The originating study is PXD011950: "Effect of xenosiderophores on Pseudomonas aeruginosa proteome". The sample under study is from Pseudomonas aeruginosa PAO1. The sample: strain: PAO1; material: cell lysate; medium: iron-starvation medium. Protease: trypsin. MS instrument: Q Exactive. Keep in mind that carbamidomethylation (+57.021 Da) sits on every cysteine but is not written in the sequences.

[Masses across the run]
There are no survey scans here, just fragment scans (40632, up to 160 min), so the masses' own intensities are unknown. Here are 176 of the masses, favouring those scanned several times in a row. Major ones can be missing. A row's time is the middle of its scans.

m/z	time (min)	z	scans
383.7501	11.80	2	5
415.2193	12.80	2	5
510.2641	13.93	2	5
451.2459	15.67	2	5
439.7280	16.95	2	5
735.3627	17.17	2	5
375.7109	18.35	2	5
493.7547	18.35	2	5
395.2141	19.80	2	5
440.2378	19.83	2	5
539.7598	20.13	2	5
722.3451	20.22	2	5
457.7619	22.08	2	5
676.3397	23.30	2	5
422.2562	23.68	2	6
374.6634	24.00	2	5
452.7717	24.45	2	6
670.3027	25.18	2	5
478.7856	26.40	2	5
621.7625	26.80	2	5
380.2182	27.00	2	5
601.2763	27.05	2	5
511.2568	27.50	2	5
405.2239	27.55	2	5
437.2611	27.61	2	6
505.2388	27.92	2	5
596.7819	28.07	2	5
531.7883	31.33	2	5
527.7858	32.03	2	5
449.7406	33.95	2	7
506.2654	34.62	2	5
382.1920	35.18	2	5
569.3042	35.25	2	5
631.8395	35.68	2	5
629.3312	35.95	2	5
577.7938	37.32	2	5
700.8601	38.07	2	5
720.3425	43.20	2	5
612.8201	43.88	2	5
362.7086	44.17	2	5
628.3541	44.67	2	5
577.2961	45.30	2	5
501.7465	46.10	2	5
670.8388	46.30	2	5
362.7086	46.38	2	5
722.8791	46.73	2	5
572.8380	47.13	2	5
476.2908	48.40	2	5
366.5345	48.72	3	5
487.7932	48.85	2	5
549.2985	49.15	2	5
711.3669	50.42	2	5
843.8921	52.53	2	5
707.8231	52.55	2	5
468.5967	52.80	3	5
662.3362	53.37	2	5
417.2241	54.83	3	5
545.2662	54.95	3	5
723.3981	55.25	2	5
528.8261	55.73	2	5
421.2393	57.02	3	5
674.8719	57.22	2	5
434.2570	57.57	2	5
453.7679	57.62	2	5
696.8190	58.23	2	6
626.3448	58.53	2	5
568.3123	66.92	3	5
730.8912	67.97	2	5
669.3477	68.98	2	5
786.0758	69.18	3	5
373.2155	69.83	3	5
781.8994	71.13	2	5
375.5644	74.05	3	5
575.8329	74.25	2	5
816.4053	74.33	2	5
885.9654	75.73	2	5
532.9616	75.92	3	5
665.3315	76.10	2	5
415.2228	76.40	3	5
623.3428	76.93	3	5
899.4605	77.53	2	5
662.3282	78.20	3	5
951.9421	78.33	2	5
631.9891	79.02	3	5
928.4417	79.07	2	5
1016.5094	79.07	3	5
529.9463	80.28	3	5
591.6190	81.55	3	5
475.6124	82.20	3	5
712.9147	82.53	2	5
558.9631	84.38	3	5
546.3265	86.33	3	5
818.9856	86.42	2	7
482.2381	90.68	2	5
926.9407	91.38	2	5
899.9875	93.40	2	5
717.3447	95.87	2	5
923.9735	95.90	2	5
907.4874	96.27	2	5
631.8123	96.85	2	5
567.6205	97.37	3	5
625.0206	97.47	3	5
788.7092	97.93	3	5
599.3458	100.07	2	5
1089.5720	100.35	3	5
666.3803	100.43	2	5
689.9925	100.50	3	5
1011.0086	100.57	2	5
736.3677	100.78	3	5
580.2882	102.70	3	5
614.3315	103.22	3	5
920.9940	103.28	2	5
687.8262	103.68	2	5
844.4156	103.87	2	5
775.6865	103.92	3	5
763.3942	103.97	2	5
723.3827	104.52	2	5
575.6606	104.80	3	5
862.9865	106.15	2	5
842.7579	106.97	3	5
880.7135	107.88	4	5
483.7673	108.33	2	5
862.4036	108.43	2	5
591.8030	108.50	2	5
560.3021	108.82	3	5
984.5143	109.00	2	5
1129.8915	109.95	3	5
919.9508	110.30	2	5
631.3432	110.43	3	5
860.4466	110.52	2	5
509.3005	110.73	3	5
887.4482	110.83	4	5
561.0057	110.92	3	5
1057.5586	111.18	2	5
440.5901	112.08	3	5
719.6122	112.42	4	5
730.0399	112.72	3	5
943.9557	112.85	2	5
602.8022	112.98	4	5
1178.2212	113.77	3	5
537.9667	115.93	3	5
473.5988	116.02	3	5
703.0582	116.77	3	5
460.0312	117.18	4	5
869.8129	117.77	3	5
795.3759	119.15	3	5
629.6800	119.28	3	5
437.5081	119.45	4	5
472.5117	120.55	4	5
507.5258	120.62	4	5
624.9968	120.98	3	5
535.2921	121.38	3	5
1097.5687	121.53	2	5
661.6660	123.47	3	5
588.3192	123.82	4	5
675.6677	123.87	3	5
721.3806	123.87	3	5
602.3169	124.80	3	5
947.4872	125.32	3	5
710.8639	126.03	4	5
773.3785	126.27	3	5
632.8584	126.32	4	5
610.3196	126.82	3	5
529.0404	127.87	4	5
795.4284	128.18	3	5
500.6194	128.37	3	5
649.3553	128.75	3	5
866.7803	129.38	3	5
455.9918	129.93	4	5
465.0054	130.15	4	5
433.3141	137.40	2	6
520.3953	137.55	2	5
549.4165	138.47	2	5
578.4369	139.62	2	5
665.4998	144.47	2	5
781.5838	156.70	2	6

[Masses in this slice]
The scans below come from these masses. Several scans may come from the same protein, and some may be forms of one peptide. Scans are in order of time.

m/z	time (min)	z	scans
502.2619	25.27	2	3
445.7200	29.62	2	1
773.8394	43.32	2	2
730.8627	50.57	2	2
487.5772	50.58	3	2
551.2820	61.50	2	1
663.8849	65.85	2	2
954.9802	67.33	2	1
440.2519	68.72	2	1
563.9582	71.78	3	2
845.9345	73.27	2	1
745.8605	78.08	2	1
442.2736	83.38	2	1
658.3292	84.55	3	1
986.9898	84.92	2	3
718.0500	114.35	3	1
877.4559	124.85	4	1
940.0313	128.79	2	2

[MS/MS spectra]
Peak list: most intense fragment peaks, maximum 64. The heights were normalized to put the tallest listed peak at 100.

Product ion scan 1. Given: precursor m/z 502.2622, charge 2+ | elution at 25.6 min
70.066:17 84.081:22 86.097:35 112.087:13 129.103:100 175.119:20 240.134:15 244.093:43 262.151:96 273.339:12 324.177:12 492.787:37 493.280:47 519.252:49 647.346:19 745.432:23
Peptide matches:
1) DGALKAADSR	95%
Assigned peaks:
| m/z | ion |
|---|---|
| 175.119 | y_1+ |
| 262.151 | y_2+ |
| 519.252 | y_5+ |
| 647.346 | y_6+ |
| 324.177 | y_6++ |
| 244.093 | b_3+ |
| 84.081 | K-NH3 immonium |
| 86.097 | L/I immonium |
| 112.087 | R-NH3 immonium |

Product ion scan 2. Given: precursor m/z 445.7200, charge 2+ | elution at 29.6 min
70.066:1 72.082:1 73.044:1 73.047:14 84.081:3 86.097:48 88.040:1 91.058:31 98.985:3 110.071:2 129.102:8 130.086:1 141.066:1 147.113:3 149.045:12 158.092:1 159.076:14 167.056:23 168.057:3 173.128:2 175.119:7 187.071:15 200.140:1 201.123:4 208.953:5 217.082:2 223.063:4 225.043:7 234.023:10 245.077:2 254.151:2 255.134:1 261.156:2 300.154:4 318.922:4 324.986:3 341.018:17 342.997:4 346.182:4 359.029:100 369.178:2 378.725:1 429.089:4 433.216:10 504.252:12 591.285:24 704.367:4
Peptide matches:
1) DALSASGNR	99%
Assigned peaks:
| m/z | ion |
|---|---|
| 175.119 | y_1+ |
| 346.182 | y_3+ |
| 433.216 | y_4+ |
| 504.252 | y_5+ |
| 591.285 | y_6+ |
| 704.367 | y_7+ |
| 187.071 | b_2+ |
| 300.154 | b_3+ |
| 158.092 | y_1-NH3+ |
| 369.178 | b_4-H2O+ |
| 88.040 | a_1+ |
| 159.076 | a_2+ |
| 86.097 | L/I immonium |

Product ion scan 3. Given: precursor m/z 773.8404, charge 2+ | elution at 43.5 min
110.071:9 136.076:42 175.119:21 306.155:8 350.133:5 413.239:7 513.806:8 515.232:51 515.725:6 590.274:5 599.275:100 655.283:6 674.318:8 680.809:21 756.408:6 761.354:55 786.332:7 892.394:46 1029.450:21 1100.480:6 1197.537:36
Peptide matches:
1) DAYPAHMSGGEQQR	99%
Assigned peaks:
| m/z | ion |
|---|---|
| 175.119 | y_1+ |
| 674.318 | y_6+ |
| 761.354 | y_7+ |
| 892.394 | y_8+ |
| 1029.450 | y_9+ |
| 515.232 | y_9++ |
| 1100.480 | y_10+ |
| 1197.537 | y_11+ |
| 599.275 | y_11++ |
| 680.809 | y_12++ |
| 350.133 | b_3+ |
| 655.283 | b_6+ |
| 786.332 | b_7+ |
| 590.274 | y_11-H2O++ |
| 306.155 | internal PAH |
| 110.071 | H immonium |
| 136.076 | Y immonium |

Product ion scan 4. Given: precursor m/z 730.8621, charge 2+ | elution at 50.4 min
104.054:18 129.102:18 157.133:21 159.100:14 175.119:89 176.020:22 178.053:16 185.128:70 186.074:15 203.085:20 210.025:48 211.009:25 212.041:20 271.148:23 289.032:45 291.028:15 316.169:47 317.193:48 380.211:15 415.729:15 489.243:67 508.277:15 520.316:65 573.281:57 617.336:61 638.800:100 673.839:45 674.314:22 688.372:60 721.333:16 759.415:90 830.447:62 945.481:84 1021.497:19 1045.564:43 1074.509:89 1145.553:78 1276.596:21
Peptide matches:
1) LAMAEDAAAKGDAAR	99%
Assigned peaks:
| m/z | ion |
|---|---|
| 175.119 | y_1+ |
| 317.193 | y_3+ |
| 489.243 | y_5+ |
| 617.336 | y_6+ |
| 688.372 | y_7+ |
| 759.415 | y_8+ |
| 380.211 | y_8++ |
| 830.447 | y_9+ |
| 415.729 | y_9++ |
| 945.481 | y_10+ |
| 1074.509 | y_11+ |
| 1145.553 | y_12+ |
| 573.281 | y_12++ |
| 1276.596 | y_13+ |
| 638.800 | y_13++ |
| 674.314 | y_14++ |
| 185.128 | b_2+ |
| 316.169 | b_3+ |
| 157.133 | a_2+ |
| 203.085 | internal AM |
| 104.054 | M immonium |

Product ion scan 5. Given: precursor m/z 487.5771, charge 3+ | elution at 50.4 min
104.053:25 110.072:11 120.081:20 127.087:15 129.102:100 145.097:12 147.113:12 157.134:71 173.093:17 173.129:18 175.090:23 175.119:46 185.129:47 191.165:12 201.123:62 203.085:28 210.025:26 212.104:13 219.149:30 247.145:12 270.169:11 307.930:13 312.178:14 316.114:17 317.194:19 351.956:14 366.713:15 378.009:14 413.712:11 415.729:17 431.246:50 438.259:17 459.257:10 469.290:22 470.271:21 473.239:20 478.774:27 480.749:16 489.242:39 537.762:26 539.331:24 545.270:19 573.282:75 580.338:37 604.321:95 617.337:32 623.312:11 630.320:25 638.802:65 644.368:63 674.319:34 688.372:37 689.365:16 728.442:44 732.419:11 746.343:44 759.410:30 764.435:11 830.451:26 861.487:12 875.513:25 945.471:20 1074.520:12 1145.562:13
The same neutral mass as scan 4, in a different charge state and at about the same time. Recurring here: that scan's y_9+, y_9++, y_10+, y_11+, y_12+, y_12++, y_13++ and y_14++.
Peptide matches:
1) LAMAEDAAAKGDAAR	99%
Assigned peaks:
| m/z | ion |
|---|---|
| 175.119 | y_1+ |
| 317.194 | y_3+ |
| 489.242 | y_5+ |
| 617.337 | y_6+ |
| 688.372 | y_7+ |
| 759.410 | y_8+ |
| 830.451 | y_9+ |
| 415.729 | y_9++ |
| 945.471 | y_10+ |
| 473.239 | y_10++ |
| 1074.520 | y_11+ |
| 537.762 | y_11++ |
| 1145.562 | y_12+ |
| 573.282 | y_12++ |
| 638.802 | y_13++ |
| 674.319 | y_14++ |
| 185.129 | b_2+ |
| 157.134 | a_2+ |
| 316.114 | internal AED |
| 104.053 | M immonium |

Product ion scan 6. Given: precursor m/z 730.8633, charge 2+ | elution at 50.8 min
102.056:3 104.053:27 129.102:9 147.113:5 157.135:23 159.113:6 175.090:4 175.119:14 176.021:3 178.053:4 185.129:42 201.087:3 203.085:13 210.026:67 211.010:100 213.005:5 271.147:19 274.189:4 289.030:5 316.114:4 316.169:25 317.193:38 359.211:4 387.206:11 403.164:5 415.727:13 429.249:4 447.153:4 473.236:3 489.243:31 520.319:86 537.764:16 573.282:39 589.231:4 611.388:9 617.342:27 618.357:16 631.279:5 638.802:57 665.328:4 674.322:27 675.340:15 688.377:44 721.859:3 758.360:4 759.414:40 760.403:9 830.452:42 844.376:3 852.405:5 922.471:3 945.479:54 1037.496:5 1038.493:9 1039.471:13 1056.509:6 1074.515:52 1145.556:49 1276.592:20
Same precursor as scan 4 and at about the same time. Shared peaks include that scan's y_9++, y_10+, y_11+, y_12+, y_12++, y_13+, y_13++ and y_14++.
Peptide matches:
1) LAMAEDAAAKGDAAR	99%
Assigned peaks:
| m/z | ion |
|---|---|
| 175.119 | y_1+ |
| 317.193 | y_3+ |
| 489.243 | y_5+ |
| 617.342 | y_6+ |
| 688.377 | y_7+ |
| 759.414 | y_8+ |
| 830.452 | y_9+ |
| 415.727 | y_9++ |
| 945.479 | y_10+ |
| 473.236 | y_10++ |
| 1074.515 | y_11+ |
| 537.764 | y_11++ |
| 1145.556 | y_12+ |
| 573.282 | y_12++ |
| 1276.592 | y_13+ |
| 638.802 | y_13++ |
| 674.322 | y_14++ |
| 185.129 | b_2+ |
| 316.169 | b_3+ |
| 387.206 | b_4+ |
| 631.279 | b_6+ |
| 844.376 | b_9+ |
| 1056.509 | y_11-H2O+ |
| 157.135 | a_2+ |
| 359.211 | a_4+ |
| 721.859 | p-H2O++ |
| 175.090 | internal AM-CO |
| 201.087 | internal AE |
| 203.085 | internal AM |
| 316.114 | internal AED |
| 403.164 | internal AMAE |
| 447.153 | internal MAED |
| 102.056 | E immonium |
| 104.053 | M immonium |

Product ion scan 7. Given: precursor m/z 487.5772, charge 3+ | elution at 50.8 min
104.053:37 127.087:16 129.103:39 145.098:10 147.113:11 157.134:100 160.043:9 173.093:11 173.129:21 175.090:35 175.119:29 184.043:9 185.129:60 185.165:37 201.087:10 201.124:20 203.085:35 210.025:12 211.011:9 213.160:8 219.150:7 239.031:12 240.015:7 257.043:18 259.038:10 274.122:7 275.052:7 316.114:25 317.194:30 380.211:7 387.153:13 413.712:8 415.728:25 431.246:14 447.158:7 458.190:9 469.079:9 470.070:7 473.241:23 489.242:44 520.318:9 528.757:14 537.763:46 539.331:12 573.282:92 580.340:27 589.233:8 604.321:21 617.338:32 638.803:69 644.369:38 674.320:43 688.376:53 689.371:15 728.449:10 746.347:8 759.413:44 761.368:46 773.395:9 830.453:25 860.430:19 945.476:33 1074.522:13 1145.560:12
Same neutral mass as scan 4, at another charge and at about the same time. Shared peaks include that scan's y_9+, y_9++, y_10+, y_11+, y_12+, y_12++, y_13++ and y_14++.
Peptide matches:
1) LAMAEDAAAKGDAAR	99%
Assigned peaks:
| m/z | ion |
|---|---|
| 175.119 | y_1+ |
| 317.194 | y_3+ |
| 489.242 | y_5+ |
| 617.338 | y_6+ |
| 688.376 | y_7+ |
| 759.413 | y_8+ |
| 380.211 | y_8++ |
| 830.453 | y_9+ |
| 415.728 | y_9++ |
| 945.476 | y_10+ |
| 473.241 | y_10++ |
| 1074.522 | y_11+ |
| 537.763 | y_11++ |
| 1145.560 | y_12+ |
| 573.282 | y_12++ |
| 638.803 | y_13++ |
| 674.320 | y_14++ |
| 185.129 | b_2+ |
| 528.757 | y_11-H2O++ |
| 157.134 | a_2+ |
| 173.093 | internal AE-CO |
| 175.090 | internal AM-CO |
| 201.087 | internal AE |
| 203.085 | internal AM |
| 274.122 | internal AMA |
| 316.114 | internal AED |
| 387.153 | internal AEDA |
| 447.158 | internal MAED |
| 104.053 | M immonium |

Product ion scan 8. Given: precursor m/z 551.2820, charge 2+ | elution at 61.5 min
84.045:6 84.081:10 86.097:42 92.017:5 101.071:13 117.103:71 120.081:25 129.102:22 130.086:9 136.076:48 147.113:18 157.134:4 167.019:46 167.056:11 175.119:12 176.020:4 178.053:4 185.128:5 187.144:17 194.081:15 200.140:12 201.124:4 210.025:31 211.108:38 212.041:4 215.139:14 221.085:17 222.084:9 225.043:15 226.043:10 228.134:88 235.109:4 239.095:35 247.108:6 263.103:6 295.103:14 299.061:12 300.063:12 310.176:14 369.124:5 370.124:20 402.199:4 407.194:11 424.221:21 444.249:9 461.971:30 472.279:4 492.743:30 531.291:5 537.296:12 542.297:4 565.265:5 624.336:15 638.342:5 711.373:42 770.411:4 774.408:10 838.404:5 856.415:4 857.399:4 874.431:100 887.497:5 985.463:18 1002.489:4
Peptide matches:
1) VQYSSLNYK	99%
Assigned peaks:
| m/z | ion |
|---|---|
| 147.113 | y_1+ |
| 310.176 | y_2+ |
| 424.221 | y_3+ |
| 624.336 | y_5+ |
| 711.373 | y_6+ |
| 874.431 | y_7+ |
| 1002.489 | y_8+ |
| 228.134 | b_2+ |
| 565.265 | b_5+ |
| 129.102 | y_1-H2O+ |
| 130.086 | y_1-NH3+ |
| 407.194 | y_3-NH3+ |
| 856.415 | y_7-H2O+ |
| 857.399 | y_7-NH3+ |
| 985.463 | y_8-NH3+ |
| 492.743 | y_8-H2O++ |
| 211.108 | b_2-NH3+ |
| 200.140 | a_2+ |
| 201.124 | internal SL |
| 402.199 | internal SSLN |
| 84.045 | Q-NH3 immonium |
| 84.081 | K-NH3 immonium |
| 86.097 | L/I immonium |
| 101.071 | Q immonium |
| 136.076 | Y immonium |

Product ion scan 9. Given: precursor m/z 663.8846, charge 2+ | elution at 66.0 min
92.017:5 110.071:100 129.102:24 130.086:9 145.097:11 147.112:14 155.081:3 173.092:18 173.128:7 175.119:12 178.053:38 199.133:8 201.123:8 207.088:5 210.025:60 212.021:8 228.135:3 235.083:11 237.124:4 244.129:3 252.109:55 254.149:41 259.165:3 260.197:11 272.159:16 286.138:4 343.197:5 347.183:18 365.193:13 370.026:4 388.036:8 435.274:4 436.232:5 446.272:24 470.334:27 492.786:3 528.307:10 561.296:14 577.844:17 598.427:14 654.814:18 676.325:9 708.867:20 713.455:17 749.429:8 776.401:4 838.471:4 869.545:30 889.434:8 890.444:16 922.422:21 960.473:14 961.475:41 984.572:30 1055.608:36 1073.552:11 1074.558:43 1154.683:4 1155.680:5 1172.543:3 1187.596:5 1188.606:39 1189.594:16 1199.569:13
Peptide matches:
1) ATVADGVDKPLLK	99%
Assigned peaks:
| m/z | ion |
|---|---|
| 147.112 | y_1+ |
| 260.197 | y_2+ |
| 470.334 | y_4+ |
| 598.427 | y_5+ |
| 713.455 | y_6+ |
| 869.545 | y_8+ |
| 435.274 | y_8++ |
| 984.572 | y_9+ |
| 492.786 | y_9++ |
| 1055.608 | y_10+ |
| 528.307 | y_10++ |
| 1154.683 | y_11+ |
| 577.844 | y_11++ |
| 173.092 | b_2+ |
| 272.159 | b_3+ |
| 343.197 | b_4+ |
| 129.102 | y_1-H2O+ |
| 130.086 | y_1-NH3+ |
| 155.081 | b_2-H2O+ |
| 254.149 | b_3-H2O+ |
| 145.097 | a_2+ |
| 286.138 | internal VAD |
| 1155.680 | y_11+ isotope |
Further peaks fit a co-eluting peptide: HNLANVDDASLR [z=2] - y_1+ 175.119, b_2+ 252.109, b_3+ 365.193, b_4+ 436.232, y_4+ 446.272, y_5+ 561.296, y_6+ 676.325, y_8+ 889.434, y_9+ 960.473, y_10+ 1073.552, y_11+ 1187.596

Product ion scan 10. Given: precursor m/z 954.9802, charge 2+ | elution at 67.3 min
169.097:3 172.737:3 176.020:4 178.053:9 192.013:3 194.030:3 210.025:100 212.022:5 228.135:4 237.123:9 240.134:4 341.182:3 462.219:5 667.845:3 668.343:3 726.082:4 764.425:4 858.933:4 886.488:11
Peptide matches: no reliable match

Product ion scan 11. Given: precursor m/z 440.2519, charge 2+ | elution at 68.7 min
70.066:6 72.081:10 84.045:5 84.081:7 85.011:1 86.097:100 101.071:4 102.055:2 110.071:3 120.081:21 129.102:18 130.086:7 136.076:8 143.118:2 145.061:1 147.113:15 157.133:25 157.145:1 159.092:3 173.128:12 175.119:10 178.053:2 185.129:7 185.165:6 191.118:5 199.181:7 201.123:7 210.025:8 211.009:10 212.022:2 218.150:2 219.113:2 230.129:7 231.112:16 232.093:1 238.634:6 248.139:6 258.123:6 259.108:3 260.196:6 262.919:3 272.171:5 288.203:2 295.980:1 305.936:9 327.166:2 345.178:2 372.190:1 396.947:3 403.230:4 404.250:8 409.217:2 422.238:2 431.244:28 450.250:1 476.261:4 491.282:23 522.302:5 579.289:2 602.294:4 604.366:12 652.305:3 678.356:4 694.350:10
Peptide matches:
1) QFLSGSLK	99%
Assigned peaks:
| m/z | ion |
|---|---|
| 147.113 | y_1+ |
| 260.196 | y_2+ |
| 404.250 | y_4+ |
| 491.282 | y_5+ |
| 604.366 | y_6+ |
| 129.102 | y_1-H2O+ |
| 130.086 | y_1-NH3+ |
| 258.123 | b_2-H2O+ |
| 259.108 | b_2-NH3+ |
| 372.190 | b_3-NH3+ |
| 602.294 | b_6-H2O+ |
| 101.071 | a_1+ |
| 248.139 | a_2+ |
| 431.244 | p-H2O++ |
| 145.061 | internal SG |
| 173.128 | internal LS-CO |
| 201.123 | internal LS |
| 232.093 | internal SGS |
| 345.178 | internal LSGS |
| 84.045 | Q-NH3 immonium |
| 84.081 | K-NH3 immonium |
| 86.097 | L/I immonium |
| 120.081 | F immonium |

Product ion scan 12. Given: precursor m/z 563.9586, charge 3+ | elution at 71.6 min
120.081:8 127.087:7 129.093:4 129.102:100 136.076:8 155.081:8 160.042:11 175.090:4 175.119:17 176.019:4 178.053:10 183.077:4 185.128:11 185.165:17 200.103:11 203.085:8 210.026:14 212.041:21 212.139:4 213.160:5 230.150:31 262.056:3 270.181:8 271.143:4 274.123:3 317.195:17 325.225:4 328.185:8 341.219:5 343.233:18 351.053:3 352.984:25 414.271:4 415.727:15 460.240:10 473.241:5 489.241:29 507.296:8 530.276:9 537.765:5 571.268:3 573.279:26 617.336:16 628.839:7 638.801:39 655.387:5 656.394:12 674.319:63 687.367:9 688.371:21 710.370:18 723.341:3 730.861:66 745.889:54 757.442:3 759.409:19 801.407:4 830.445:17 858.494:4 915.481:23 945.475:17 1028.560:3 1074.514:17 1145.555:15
Against scan 6, this peptide measures about 229.14 Da heavier. Recurring here: that scan's y_10+, y_10++, y_11+, y_11++, y_12+, y_12++, y_13++ and y_14++. Moved by the same mass: scan 6's b_2+ to 414.271 (b_4+ here).
Peptide matches:
1) TKLAMAEDAAAKGDAAR	99%
Assigned peaks:
| m/z | ion |
|---|---|
| 175.119 | y_1+ |
| 317.195 | y_3+ |
| 489.241 | y_5+ |
| 617.336 | y_6+ |
| 688.371 | y_7+ |
| 759.409 | y_8+ |
| 830.445 | y_9+ |
| 415.727 | y_9++ |
| 945.475 | y_10+ |
| 473.241 | y_10++ |
| 1074.514 | y_11+ |
| 537.765 | y_11++ |
| 1145.555 | y_12+ |
| 573.279 | y_12++ |
| 638.801 | y_13++ |
| 674.319 | y_14++ |
| 730.861 | y_15++ |
| 530.276 | y_16+++ |
| 230.150 | b_2+ |
| 343.233 | b_3+ |
| 414.271 | b_4+ |
| 212.139 | b_2-H2O+ |
| 325.225 | b_3-H2O+ |
| 175.090 | internal AM-CO |
| 185.128 | internal LA |
| 203.085 | internal AM |
| 274.123 | internal AMA |
Further peaks fit a co-eluting peptide: VLDIVQPTDK [z=2] - b_2+ 213.160, b_3+ 328.185, y_4+ 460.240, y_6+ 687.367, y_8+ 915.481, y_9+ 1028.560

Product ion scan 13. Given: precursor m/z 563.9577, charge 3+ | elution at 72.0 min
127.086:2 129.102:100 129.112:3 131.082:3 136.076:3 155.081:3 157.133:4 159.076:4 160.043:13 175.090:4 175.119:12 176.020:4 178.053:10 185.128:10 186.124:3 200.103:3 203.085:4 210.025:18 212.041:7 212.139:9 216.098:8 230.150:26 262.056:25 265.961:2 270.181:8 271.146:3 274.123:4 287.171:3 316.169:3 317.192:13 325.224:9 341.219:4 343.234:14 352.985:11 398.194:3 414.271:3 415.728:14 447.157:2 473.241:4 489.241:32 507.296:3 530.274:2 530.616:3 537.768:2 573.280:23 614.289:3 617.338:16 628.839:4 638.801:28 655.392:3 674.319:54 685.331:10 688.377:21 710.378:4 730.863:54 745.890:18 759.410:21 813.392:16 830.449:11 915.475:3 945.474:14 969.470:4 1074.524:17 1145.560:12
The same precursor as scan 12 and at about the same time. Recurring here: scan 12's y_11+, y_11++, y_12+, y_12++, y_13++, y_14++, y_15++ and y_16+++.
Peptide matches:
1) TKLAMAEDAAAKGDAAR	99%
Assigned peaks:
| m/z | ion |
|---|---|
| 175.119 | y_1+ |
| 317.192 | y_3+ |
| 489.241 | y_5+ |
| 617.338 | y_6+ |
| 688.377 | y_7+ |
| 759.410 | y_8+ |
| 830.449 | y_9+ |
| 415.728 | y_9++ |
| 945.474 | y_10+ |
| 473.241 | y_10++ |
| 1074.524 | y_11+ |
| 537.768 | y_11++ |
| 1145.560 | y_12+ |
| 573.280 | y_12++ |
| 638.801 | y_13++ |
| 674.319 | y_14++ |
| 730.863 | y_15++ |
| 530.274 | y_16+++ |
| 230.150 | b_2+ |
| 343.234 | b_3+ |
| 414.271 | b_4+ |
| 212.139 | b_2-H2O+ |
| 325.224 | b_3-H2O+ |
| 157.133 | internal LA-CO |
| 175.090 | internal AM-CO |
| 185.128 | internal LA |
| 186.124 | internal KG |
| 203.085 | internal AM |
| 274.123 | internal AMA |
| 316.169 | internal LAM |
| 447.157 | internal MAED |
| 129.112 | R immonium |

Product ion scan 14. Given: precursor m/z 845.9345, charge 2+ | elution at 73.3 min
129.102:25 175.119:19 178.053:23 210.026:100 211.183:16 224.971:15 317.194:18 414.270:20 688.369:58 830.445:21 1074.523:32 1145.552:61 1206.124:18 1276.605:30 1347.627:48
Peptide matches:
1) TKLAMAEDAAAKGDAAR isolated at M+1	98%
Assigned peaks:
| m/z | ion |
|---|---|
| 175.119 | y_1+ |
| 317.194 | y_3+ |
| 688.369 | y_7+ |
| 830.445 | y_9+ |
| 1074.523 | y_11+ |
| 1145.552 | y_12+ |
| 1347.627 | y_14+ |
| 414.270 | b_4+ |

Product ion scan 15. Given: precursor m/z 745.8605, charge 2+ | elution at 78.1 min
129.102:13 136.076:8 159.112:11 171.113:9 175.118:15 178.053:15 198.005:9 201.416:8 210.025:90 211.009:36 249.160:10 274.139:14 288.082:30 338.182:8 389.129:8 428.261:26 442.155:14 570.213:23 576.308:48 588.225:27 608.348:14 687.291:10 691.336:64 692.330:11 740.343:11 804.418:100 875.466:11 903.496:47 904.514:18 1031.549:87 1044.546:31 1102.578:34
Peptide matches: unidentified

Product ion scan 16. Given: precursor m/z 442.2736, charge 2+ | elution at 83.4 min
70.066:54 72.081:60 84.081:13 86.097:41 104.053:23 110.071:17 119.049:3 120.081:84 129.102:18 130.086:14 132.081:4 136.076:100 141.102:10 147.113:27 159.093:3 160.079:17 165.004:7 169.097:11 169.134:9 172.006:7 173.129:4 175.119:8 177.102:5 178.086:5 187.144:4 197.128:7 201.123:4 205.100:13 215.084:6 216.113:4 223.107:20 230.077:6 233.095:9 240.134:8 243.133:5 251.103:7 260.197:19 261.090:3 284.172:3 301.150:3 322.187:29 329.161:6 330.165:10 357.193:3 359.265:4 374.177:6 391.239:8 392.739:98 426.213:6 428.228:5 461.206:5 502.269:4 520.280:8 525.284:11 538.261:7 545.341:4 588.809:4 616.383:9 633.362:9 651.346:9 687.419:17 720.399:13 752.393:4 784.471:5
Peptide matches:
1) VPAAWVIK	99%
Assigned peaks:
| m/z | ion |
|---|---|
| 147.113 | y_1+ |
| 260.197 | y_2+ |
| 359.265 | y_3+ |
| 545.341 | y_4+ |
| 616.383 | y_5+ |
| 687.419 | y_6+ |
| 784.471 | y_7+ |
| 392.739 | y_7++ |
| 197.128 | b_2+ |
| 525.284 | b_5+ |
| 129.102 | y_1-H2O+ |
| 130.086 | y_1-NH3+ |
| 169.134 | a_2+ |
| 141.102 | internal PA-CO |
| 169.097 | internal PA |
| 240.134 | internal PAA |
| 329.161 | internal AAW |
| 357.193 | internal AWV |
| 426.213 | internal PAAW |
| 428.228 | internal AAWV |
| 70.066 | P immonium |
| 72.081 | V immonium |
| 84.081 | K-NH3 immonium |
| 86.097 | L/I immonium |
| 159.093 | W immonium |

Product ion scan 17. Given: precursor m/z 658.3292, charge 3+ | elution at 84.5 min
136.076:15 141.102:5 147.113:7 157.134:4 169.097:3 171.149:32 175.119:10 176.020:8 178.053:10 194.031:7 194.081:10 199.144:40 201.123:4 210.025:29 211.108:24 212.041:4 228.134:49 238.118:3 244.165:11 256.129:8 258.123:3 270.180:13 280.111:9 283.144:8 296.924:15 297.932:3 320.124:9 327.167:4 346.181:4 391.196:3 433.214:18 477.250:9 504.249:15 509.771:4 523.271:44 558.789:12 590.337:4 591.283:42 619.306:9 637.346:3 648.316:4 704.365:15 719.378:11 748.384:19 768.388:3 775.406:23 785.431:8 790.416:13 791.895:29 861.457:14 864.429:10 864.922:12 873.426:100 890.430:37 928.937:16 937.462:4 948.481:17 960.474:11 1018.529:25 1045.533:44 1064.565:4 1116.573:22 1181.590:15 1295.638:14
Relative to scan 8, this peptide measures about 871.42 Da heavier. The peaks in common include scan 8's b_2+. Shifted by that mass: scan 8's y_1+ to 1018.529 (y_10+ here), y_2+ to 1181.590 (y_11+ here), y_3+ to 1295.638 (y_12+ here).
Peptide matches:
1) VQYSSLNYKDALSASGNR	99%
Assigned peaks:
| m/z | ion |
|---|---|
| 175.119 | y_1+ |
| 346.181 | y_3+ |
| 433.214 | y_4+ |
| 504.249 | y_5+ |
| 591.283 | y_6+ |
| 704.365 | y_7+ |
| 775.406 | y_8+ |
| 890.430 | y_9+ |
| 1018.529 | y_10+ |
| 509.771 | y_10++ |
| 1181.590 | y_11+ |
| 1295.638 | y_12+ |
| 648.316 | y_12++ |
| 748.384 | y_14++ |
| 791.895 | y_15++ |
| 873.426 | y_16++ |
| 937.462 | y_17++ |
| 228.134 | b_2+ |
| 391.196 | b_3+ |
| 864.429 | y_16-H2O++ |
| 864.922 | y_16-NH3++ |
| 928.937 | y_17-NH3++ |
| 211.108 | b_2-NH3+ |
| 201.123 | internal SL |
| 136.076 | Y immonium |
Further peaks fit a co-eluting peptide: VVAPSAAELAQMK [z=2] - y_1+ 147.113, b_2+ 199.144, b_3+ 270.180, y_4+ 477.250, y_5+ 590.337, y_6+ 719.378, y_7+ 790.416, y_9+ 948.481, y_10+ 1045.533, y_11+ 1116.573

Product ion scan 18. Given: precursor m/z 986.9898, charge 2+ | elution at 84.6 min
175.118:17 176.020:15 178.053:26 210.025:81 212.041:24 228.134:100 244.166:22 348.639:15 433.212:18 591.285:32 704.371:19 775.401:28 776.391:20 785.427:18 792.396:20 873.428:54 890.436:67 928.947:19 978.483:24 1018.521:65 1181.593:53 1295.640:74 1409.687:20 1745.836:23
The same neutral mass as scan 17, in a different charge state and at about the same time. The peaks in common include that scan's y_6+, y_7+, y_8+, y_9+, y_10+, y_11+, y_12+ and y_16++.
Peptide matches:
1) VQYSSLNYKDALSASGNR	99%
Assigned peaks:
| m/z | ion |
|---|---|
| 175.118 | y_1+ |
| 433.212 | y_4+ |
| 591.285 | y_6+ |
| 704.371 | y_7+ |
| 775.401 | y_8+ |
| 890.436 | y_9+ |
| 1018.521 | y_10+ |
| 1181.593 | y_11+ |
| 1295.640 | y_12+ |
| 1745.836 | y_16+ |
| 873.428 | y_16++ |
| 228.134 | b_2+ |
| 792.396 | b_7+ |
| 928.947 | y_17-NH3++ |
| 978.483 | p-NH3++ |

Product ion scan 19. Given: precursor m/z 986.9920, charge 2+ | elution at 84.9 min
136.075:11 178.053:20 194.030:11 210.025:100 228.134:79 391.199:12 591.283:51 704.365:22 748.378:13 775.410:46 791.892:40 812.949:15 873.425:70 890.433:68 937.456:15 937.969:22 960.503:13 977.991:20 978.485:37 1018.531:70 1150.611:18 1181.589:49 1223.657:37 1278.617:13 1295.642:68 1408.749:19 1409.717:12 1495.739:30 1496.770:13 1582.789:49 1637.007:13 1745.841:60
Same neutral mass as scan 17, at another charge and at about the same time. The peaks in common include that scan's y_9+, y_10+, y_11+, y_12+, y_14++, y_15++, y_16++ and y_17++.
Peptide matches:
1) VQYSSLNYKDALSASGNR	99%
Assigned peaks:
| m/z | ion |
|---|---|
| 591.283 | y_6+ |
| 704.365 | y_7+ |
| 775.410 | y_8+ |
| 890.433 | y_9+ |
| 1018.531 | y_10+ |
| 1181.589 | y_11+ |
| 1295.642 | y_12+ |
| 1495.739 | y_14+ |
| 748.378 | y_14++ |
| 1582.789 | y_15+ |
| 791.892 | y_15++ |
| 1745.841 | y_16+ |
| 873.425 | y_16++ |
| 937.456 | y_17++ |
| 228.134 | b_2+ |
| 391.199 | b_3+ |
| 1278.617 | y_12-NH3+ |
| 977.991 | p-H2O++ |
| 978.485 | p-NH3++ |
| 136.075 | Y immonium |

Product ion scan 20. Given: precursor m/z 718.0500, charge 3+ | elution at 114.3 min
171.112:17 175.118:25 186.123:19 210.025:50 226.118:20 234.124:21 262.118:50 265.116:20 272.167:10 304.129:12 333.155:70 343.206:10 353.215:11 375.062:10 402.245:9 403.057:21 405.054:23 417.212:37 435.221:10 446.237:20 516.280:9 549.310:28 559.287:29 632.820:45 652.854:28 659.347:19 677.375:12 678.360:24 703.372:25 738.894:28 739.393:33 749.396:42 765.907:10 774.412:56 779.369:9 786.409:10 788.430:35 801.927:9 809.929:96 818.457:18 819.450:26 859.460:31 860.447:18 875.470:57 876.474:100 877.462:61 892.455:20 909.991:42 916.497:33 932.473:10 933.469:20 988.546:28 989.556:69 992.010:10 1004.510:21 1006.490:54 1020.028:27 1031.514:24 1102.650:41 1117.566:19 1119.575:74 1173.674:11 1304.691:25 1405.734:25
Peptide matches:
1) LGYTVAAATGKLEQAEFLNR	99%
Assigned peaks:
| m/z | ion |
|---|---|
| 175.118 | y_1+ |
| 402.245 | y_3+ |
| 549.310 | y_4+ |
| 678.360 | y_5+ |
| 749.396 | y_6+ |
| 877.462 | y_7+ |
| 1006.490 | y_8+ |
| 1119.575 | y_9+ |
| 1304.691 | y_11+ |
| 652.854 | y_11++ |
| 1405.734 | y_12+ |
| 703.372 | y_12++ |
| 738.894 | y_13++ |
| 774.412 | y_14++ |
| 809.929 | y_15++ |
| 859.460 | y_16++ |
| 909.991 | y_17++ |
| 1020.028 | y_19++ |
| 171.112 | b_2+ |
| 435.221 | b_4+ |
| 765.907 | y_14-NH3++ |
| 417.212 | b_4-H2O+ |
| 516.280 | b_5-H2O+ |
| 186.123 | internal GK |
| 265.116 | internal YT |
| 739.393 | y_13++ isotope |
Further peaks fit a co-eluting peptide: NFALIGAAGYIAPR [z=2] - b_2+ 262.118, b_3+ 333.155, y_3+ 343.206, b_4+ 446.237, y_9+ 875.470

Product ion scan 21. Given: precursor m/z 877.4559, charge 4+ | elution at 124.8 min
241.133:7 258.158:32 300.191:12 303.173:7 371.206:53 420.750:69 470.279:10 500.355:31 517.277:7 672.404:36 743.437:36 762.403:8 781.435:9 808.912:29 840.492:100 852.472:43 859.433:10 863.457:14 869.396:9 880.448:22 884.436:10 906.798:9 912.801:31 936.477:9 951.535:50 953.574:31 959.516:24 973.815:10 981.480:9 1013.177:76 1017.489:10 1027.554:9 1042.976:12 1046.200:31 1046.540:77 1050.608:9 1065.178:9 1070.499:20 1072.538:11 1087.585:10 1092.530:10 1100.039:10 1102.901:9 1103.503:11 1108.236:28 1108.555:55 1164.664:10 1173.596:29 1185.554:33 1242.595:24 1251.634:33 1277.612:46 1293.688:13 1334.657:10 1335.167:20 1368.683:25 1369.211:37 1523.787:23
Peptide matches:
1) ALWVTEAPHGVYETQVVERDTGDLPAGDVLIR	90%
Assigned peaks:
| m/z | ion |
|---|---|
| 500.355 | y_4+ |
| 672.404 | y_6+ |
| 743.437 | y_7+ |
| 840.492 | y_8+ |
| 420.750 | y_8++ |
| 953.574 | y_9+ |
| 863.457 | y_16++ |
| 1027.554 | y_19++ |
| 1173.596 | y_21++ |
| 1251.634 | y_23++ |
| 880.448 | y_24+++ |
| 1368.683 | y_25++ |
| 912.801 | y_25+++ |
| 936.477 | y_26+++ |
| 1013.177 | y_28+++ |
| 1046.200 | y_29+++ |
| 1108.236 | y_30+++ |
| 371.206 | b_3+ |
| 470.279 | b_4+ |
| 1277.612 | b_23++ |
| 1046.540 | y_29+++ isotope |
Further peaks fit a co-eluting peptide: TVVADNCDCGASHDTLGVLTEENVVAQLDHLR [z=4] - b_3+ 300.191, y_6+ 781.435, y_7+ 852.472, y_8+ 951.535, y_9+ 1050.608, y_11+ 1293.688, y_13+ 1523.787

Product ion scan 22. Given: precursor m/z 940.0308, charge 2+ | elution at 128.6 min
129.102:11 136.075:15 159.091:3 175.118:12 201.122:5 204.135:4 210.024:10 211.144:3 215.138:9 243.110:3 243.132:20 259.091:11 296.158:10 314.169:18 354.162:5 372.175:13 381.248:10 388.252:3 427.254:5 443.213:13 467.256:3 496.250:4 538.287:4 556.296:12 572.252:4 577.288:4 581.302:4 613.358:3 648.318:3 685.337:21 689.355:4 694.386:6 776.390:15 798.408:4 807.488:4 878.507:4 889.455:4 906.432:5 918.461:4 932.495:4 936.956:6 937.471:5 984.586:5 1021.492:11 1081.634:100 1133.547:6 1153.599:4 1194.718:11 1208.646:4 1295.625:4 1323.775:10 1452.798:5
Peptide matches:
1) EIALEELPGAINQILAGK	99%
Assigned peaks:
| m/z | ion |
|---|---|
| 204.135 | y_2+ |
| 388.252 | y_4+ |
| 984.586 | y_10+ |
| 1081.634 | y_11+ |
| 1194.718 | y_12+ |
| 1323.775 | y_13+ |
| 1452.798 | y_14+ |
| 243.132 | b_2+ |
| 314.169 | b_3+ |
| 427.254 | b_4+ |
| 556.296 | b_5+ |
| 685.337 | b_6+ |
| 129.102 | y_1-H2O+ |
| 296.158 | b_3-H2O+ |
| 538.287 | b_5-H2O+ |
| 215.138 | a_2+ |
| 211.144 | internal LP |
| 243.110 | internal NQ |
| 259.091 | internal EE |
| 354.162 | internal LEE-H2O |
| 372.175 | internal LEE |
| 443.213 | internal ALEE |
| 581.302 | internal PGAINQ |

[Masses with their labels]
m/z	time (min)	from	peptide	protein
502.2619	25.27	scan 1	DGALKAADSR	aotP
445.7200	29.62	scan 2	DALSASGNR	Probable oxidoreductase (Q9I2R2)
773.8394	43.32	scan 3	DAYPAHMSGGEQQR	aotP
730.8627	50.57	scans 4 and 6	LAMAEDAAAKGDAAR	Uncharacterized protein (A0A367M3S6)
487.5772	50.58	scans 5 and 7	LAMAEDAAAKGDAAR	Uncharacterized protein (A0A367M3S6)
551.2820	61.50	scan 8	VQYSSLNYK	Probable oxidoreductase (Q9I2R2)
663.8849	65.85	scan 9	ATVADGVDKPLLK	Probable oxidoreductase (Q9I2R2)
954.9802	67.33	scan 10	unknown	-
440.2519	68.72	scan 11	QFLSGSLK	aotP
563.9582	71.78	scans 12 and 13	TKLAMAEDAAAKGDAAR	Uncharacterized protein (A0A367M3S6)
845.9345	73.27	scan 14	TKLAMAEDAAAKGDAAR isolated at M+1	Uncharacterized protein (A0A367M3S6)
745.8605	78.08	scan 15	unknown	-
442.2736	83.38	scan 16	VPAAWVIK	Probable oxidoreductase (Q9I2R2)
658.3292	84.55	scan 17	VQYSSLNYKDALSASGNR	Probable oxidoreductase (Q9I2R2)
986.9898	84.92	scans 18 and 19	VQYSSLNYKDALSASGNR	Probable oxidoreductase (Q9I2R2)
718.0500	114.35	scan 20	LGYTVAAATGKLEQAEFLNR	Probable oxidoreductase (Q9I2R2)
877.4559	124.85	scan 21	ALWVTEAPHGVYETQVVERDTGDLPAGDVLIR	Probable oxidoreductase (Q9I2R2)
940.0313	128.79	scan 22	EIALEELPGAINQILAGK	Probable oxidoreductase (Q9I2R2)

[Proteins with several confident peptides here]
- Scans 1, 3 and 11: 3 peptides of Arginine/ornithine transport ATP-binding protein AotP (aotP, O30506). These scans cover residues 74-83, 144-157 and 247-254 of its 254 residues.
- Scans 2, 8, 9, 16, 17, 18, 19, 20, 21 and 22: 8 peptides of Probable oxidoreductase (PA1833, Q9I2R2). These scans cover residues 6-55, 108-115, 174-193, 203-215 and 303-320 of its 330 residues.
- Scans 4, 5, 6, 7, 12, 13 and 14: 2 peptides of Uncharacterized protein (DT376_25895, A0A367M3S6). These scans cover residues 42-58 of its 201 residues.